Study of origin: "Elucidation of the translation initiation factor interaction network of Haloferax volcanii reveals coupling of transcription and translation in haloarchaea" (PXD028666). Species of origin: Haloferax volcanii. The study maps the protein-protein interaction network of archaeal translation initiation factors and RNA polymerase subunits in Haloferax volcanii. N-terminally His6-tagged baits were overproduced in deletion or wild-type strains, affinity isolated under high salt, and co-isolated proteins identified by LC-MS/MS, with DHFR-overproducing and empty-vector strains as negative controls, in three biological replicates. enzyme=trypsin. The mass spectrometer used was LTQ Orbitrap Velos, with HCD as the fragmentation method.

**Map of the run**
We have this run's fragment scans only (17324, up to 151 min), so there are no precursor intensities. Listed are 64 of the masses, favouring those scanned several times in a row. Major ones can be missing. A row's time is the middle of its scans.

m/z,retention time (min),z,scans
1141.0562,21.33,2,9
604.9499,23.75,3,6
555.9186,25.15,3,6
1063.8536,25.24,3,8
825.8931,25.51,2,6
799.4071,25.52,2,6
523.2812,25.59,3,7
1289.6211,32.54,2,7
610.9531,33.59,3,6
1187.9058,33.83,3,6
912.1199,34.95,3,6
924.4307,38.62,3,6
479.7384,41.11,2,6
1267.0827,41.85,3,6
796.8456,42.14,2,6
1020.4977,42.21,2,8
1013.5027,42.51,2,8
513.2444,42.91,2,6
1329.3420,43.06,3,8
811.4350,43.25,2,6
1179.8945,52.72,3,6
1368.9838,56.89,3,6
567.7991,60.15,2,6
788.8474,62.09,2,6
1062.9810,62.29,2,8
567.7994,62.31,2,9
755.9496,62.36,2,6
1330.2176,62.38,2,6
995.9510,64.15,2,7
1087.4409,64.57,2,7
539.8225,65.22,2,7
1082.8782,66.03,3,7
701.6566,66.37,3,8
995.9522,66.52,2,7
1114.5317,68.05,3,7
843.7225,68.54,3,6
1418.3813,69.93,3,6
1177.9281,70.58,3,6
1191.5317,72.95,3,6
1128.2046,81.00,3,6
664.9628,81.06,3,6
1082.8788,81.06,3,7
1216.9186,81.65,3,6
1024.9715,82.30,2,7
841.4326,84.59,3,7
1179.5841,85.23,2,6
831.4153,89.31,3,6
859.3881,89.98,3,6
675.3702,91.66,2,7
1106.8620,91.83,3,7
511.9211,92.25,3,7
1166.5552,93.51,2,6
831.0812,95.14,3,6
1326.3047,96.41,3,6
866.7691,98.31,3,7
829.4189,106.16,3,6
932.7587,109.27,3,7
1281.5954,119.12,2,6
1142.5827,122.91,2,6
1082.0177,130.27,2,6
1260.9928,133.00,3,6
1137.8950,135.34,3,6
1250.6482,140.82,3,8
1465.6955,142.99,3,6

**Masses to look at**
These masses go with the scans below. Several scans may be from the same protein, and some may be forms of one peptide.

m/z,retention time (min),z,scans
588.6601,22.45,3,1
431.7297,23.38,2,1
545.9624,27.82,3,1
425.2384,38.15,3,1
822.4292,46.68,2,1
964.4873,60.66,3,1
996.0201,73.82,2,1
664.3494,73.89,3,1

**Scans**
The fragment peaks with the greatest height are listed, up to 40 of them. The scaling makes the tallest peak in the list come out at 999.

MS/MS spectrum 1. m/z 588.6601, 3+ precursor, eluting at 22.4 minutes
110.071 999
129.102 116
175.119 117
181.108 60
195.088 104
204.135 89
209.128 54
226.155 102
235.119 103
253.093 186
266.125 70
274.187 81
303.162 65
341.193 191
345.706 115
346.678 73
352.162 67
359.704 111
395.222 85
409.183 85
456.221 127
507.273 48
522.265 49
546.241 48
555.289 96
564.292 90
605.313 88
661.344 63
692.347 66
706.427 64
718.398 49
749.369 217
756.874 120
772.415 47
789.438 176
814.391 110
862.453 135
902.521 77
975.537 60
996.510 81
Rank 1: KPHQNLAIIGHVDHGK - confident
Protein: Elongation factor 1-alpha (tuf, A0A6C0USX6)
Fragment matches: Imm-H = 110.071; y1-H2O = 129.102; internal GH = 195.088; y2 = 204.135; b2-NH3 = 209.128; b2 = 226.155; internal PH = 235.119; internal DH = 253.093; internal HQ = 266.125; b5++ = 303.162; y3 = 341.193; y6++ = 346.678; internal HVD = 352.162; b6++ = 359.704; b7++ = 395.222; internal GHVD = 409.183; y4 = 456.221; y5 = 555.289; b5 = 605.313; internal PHQNLA = 661.344; y6 = 692.347; b6 = 718.398; y7 = 749.369; b7-NH3 = 772.415; b7 = 789.438; y8 = 862.453; b8 = 902.521; y9 = 975.537

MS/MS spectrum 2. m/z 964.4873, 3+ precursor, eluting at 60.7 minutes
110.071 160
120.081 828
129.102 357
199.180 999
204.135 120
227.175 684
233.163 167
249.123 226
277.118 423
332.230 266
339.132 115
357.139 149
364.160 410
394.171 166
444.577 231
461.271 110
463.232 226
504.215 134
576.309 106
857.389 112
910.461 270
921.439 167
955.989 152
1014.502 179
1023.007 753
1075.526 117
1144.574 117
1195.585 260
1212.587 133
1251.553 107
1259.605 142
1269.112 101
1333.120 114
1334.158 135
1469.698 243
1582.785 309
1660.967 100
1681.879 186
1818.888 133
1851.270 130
Rank 1: LLFETGSVPEHVIEQHREEAEEKGK - confident
Protein: Elongation factor 1-alpha (tuf, A0A6C0USX6)
Fragment matches: Imm-H = 110.071; Imm-F = 120.081; y1-H2O = 129.102; a2 = 199.180; y2 = 204.135; b2 = 227.175; internal FE-CO = 249.123; internal FE = 277.118; y3 = 332.230; internal PEH = 364.160; y4 = 461.271; internal VPEH = 463.232; y17-NH3++ = 1014.502; y17++ = 1023.007; y9 = 1075.526; y20++ = 1144.574; y10-NH3 = 1195.585; y10 = 1212.587; y22++ = 1259.605; y23++ = 1333.120; y12 = 1469.698; y13 = 1582.785; y14 = 1681.879; y15 = 1818.888

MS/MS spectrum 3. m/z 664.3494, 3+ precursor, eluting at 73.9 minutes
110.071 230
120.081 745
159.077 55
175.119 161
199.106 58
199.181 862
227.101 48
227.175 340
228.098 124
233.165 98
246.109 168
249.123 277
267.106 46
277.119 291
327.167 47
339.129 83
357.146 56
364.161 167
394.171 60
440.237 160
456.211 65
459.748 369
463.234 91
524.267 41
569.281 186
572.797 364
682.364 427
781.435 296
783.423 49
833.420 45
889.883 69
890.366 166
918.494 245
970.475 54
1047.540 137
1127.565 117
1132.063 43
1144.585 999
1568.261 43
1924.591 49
Compared with scan 2, the neutral mass is about 900.41 Da lighter. The peaks in common include scan 2's b2. Moved by the same mass, divided by the ion's charge: that scan's y12 to 569.281 (y4 here), y13 to 682.364 (y5 here), y15 to 918.494 (y7 here), y17++ to 572.797 (y9++ here).
Rank 1: LLFETGSVPEHVIEQHR - confident
Protein: Elongation factor 1-alpha (tuf, A0A6C0USX6)
Fragment matches: Imm-H = 110.071; Imm-F = 120.081; internal TG = 159.077; y1 = 175.119; internal PE-CO = 199.106; a2 = 199.181; internal PE = 227.101; b2 = 227.175; internal TGS-H2O = 228.098; internal TGS = 246.109; internal FE-CO = 249.123; internal FE = 277.119; internal PEH = 364.161; y3 = 440.237; y7++ = 459.748; internal VPEH = 463.234; y8++ = 524.267; y4 = 569.281; y9++ = 572.797; y5 = 682.364; y6 = 781.435; y7 = 918.494; y8 = 1047.540; y9-NH3 = 1127.565; y9 = 1144.585

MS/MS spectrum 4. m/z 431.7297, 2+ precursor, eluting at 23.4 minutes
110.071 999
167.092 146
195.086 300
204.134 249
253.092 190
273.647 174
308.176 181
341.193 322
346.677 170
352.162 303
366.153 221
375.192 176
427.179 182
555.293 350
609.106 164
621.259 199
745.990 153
Rank 1: LGHVDHGK - possible / IGHVDHGK - possible
The I/L forms fit the peaks equally well.
Protein: Elongation factor 1-alpha (tuf, A0A6C0USX6)
Fragment matches for the first candidate: Imm-H = 110.071; y2 = 204.134; internal DH = 253.092; b3 = 308.176; y3 = 341.193; y6++ = 346.677; internal HVD = 352.162; y7++ = 375.192; y5 = 555.293

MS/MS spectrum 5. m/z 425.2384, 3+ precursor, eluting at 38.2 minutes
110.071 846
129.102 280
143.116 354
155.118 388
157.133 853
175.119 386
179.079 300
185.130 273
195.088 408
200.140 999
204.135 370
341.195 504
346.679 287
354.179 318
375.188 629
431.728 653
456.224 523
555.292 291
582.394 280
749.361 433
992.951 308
Compared with scan 1, this peptide measures about 490.27 Da lighter. Recurring here: scan 1's y2, y3, y4, y5, y6++ and y7.
Rank 1: NLAIIGHVDHGK - confident
Protein: Elongation factor 1-alpha (tuf, A0A6C0USX6)
Fragment matches: Imm-H = 110.071; y1-H2O = 129.102; internal LA-CO = 157.133; internal LA = 185.130; internal GH = 195.088; a2 = 200.140; y2 = 204.135; y3 = 341.195; y6++ = 346.679; y7++ = 375.188; y8++ = 431.728; y4 = 456.224; y5 = 555.292; y7 = 749.361

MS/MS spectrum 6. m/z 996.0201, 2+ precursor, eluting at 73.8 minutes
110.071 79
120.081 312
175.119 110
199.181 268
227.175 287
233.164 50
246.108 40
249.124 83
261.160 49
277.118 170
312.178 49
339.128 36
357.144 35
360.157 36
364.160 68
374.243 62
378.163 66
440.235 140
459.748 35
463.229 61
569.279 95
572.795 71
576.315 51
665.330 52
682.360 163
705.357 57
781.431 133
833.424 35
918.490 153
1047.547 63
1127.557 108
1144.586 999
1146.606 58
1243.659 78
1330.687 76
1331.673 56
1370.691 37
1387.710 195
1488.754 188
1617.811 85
Same neutral mass as scan 3, at another charge and at about the same time. Shared peaks include that scan's y1, y3, y4, y5, y6, y7, y9 and y9++.
Rank 1: LLFETGSVPEHVIEQHR - confident
Protein: Elongation factor 1-alpha (tuf, A0A6C0USX6)
Fragment matches: Imm-H = 110.071; Imm-F = 120.081; y1 = 175.119; a2 = 199.181; b2 = 227.175; internal LF-CO = 233.164; internal TGS = 246.108; internal FE-CO = 249.124; internal LF = 261.160; internal FE = 277.118; y2 = 312.178; internal FET-H2O = 360.157; internal PEH = 364.160; b3 = 374.243; internal FET = 378.163; y3 = 440.235; internal VPEH = 463.229; y4 = 569.279; y9++ = 572.795; internal PEHVI = 576.315; y5-NH3 = 665.330; y5 = 682.360; internal PEHVIE = 705.357; y6 = 781.431; y7 = 918.490; y9-NH3 = 1127.557; y9 = 1144.586; y10 = 1243.659; y11 = 1330.687; y12-NH3 = 1370.691; y12 = 1387.710; y13 = 1488.754; y14 = 1617.811

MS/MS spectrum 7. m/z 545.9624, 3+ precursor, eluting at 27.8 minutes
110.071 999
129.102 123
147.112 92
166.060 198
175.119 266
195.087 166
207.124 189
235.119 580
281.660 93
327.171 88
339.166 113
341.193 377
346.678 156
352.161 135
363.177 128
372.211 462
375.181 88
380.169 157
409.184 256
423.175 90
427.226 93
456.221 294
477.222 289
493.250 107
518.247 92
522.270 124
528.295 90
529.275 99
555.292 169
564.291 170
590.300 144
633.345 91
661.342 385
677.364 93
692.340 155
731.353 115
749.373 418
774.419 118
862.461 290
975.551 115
Compared with scan 1, this peptide measures about 128.09 Da lighter. Shared peaks include that scan's y3, y4, y5, y6, y6++, y7, y8 and y9. Moved by the same mass: that scan's b5 to 477.222 (b4 here), b6 to 590.300 (b5 here), b7 to 661.342 (b6 here), b8 to 774.419 (b7 here).
Rank 1: PHQNLAIIGHVDHGK - confident
Protein: Elongation factor 1-alpha (tuf, A0A6C0USX6)
Fragment matches: Imm-H = 110.071; y1-H2O = 129.102; y1 = 147.112; internal GH = 195.087; a2 = 207.124; b2 = 235.119; y3 = 341.193; y6++ = 346.678; internal HVD = 352.161; b3 = 363.177; y7++ = 375.181; internal HQN = 380.169; internal GHVD = 409.184; y4 = 456.221; b4 = 477.222; internal HQNL = 493.250; y5 = 555.292; b5 = 590.300; a6 = 633.345; b6 = 661.342; y6 = 692.340; y7-H2O = 731.353; y7 = 749.373; b7 = 774.419; y8 = 862.461; y9 = 975.551

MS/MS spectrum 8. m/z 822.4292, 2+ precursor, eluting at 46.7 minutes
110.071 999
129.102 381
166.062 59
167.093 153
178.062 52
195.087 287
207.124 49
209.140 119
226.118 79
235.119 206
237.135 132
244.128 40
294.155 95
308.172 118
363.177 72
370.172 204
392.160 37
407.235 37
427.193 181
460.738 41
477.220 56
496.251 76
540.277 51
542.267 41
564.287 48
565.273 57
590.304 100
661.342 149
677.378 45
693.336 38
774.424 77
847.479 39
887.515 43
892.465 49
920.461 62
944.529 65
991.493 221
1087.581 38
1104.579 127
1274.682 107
Rank 1: SDKPHQNLAIIGHVD - confident
Protein: Elongation factor 1-alpha (tuf, A0A6C0USX6)
Fragment matches: Imm-H = 110.071; internal GH-CO = 167.093; internal GH = 195.087; internal PH-CO = 207.124; internal HV-CO = 209.140; internal PH = 235.119; internal HV = 237.135; internal DK = 244.128; internal GHV = 294.155; internal IGH = 308.172; internal PHQ = 363.177; y3 = 370.172; y4 = 427.193; internal PHQN = 477.220; b9++ = 496.251; y5 = 540.277; b5 = 565.273; internal PHQNL = 590.304; internal PHQNLA = 661.342; b6 = 693.336; a8 = 892.465; b8 = 920.461; b9 = 991.493; b10 = 1104.579; b12 = 1274.682

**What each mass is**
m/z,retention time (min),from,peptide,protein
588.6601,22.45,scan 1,KPHQNLAIIGHVDHGK,tuf
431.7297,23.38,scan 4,LGHVDHGK (I or L uncertain),tuf
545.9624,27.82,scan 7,PHQNLAIIGHVDHGK,tuf
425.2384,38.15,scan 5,NLAIIGHVDHGK,tuf
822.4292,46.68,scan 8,SDKPHQNLAIIGHVD,tuf
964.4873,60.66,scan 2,LLFETGSVPEHVIEQHREEAEEKGK,tuf
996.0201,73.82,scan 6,LLFETGSVPEHVIEQHR,tuf
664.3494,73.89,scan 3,LLFETGSVPEHVIEQHR,tuf

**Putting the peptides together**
- Scans 1, 2, 3, 4, 5, 6, 7 and 8: 7 peptides of Elongation factor 1-alpha (tuf, A0A6C0USX6). These scans cover residues 2-19 and 26-50 of its 421 residues.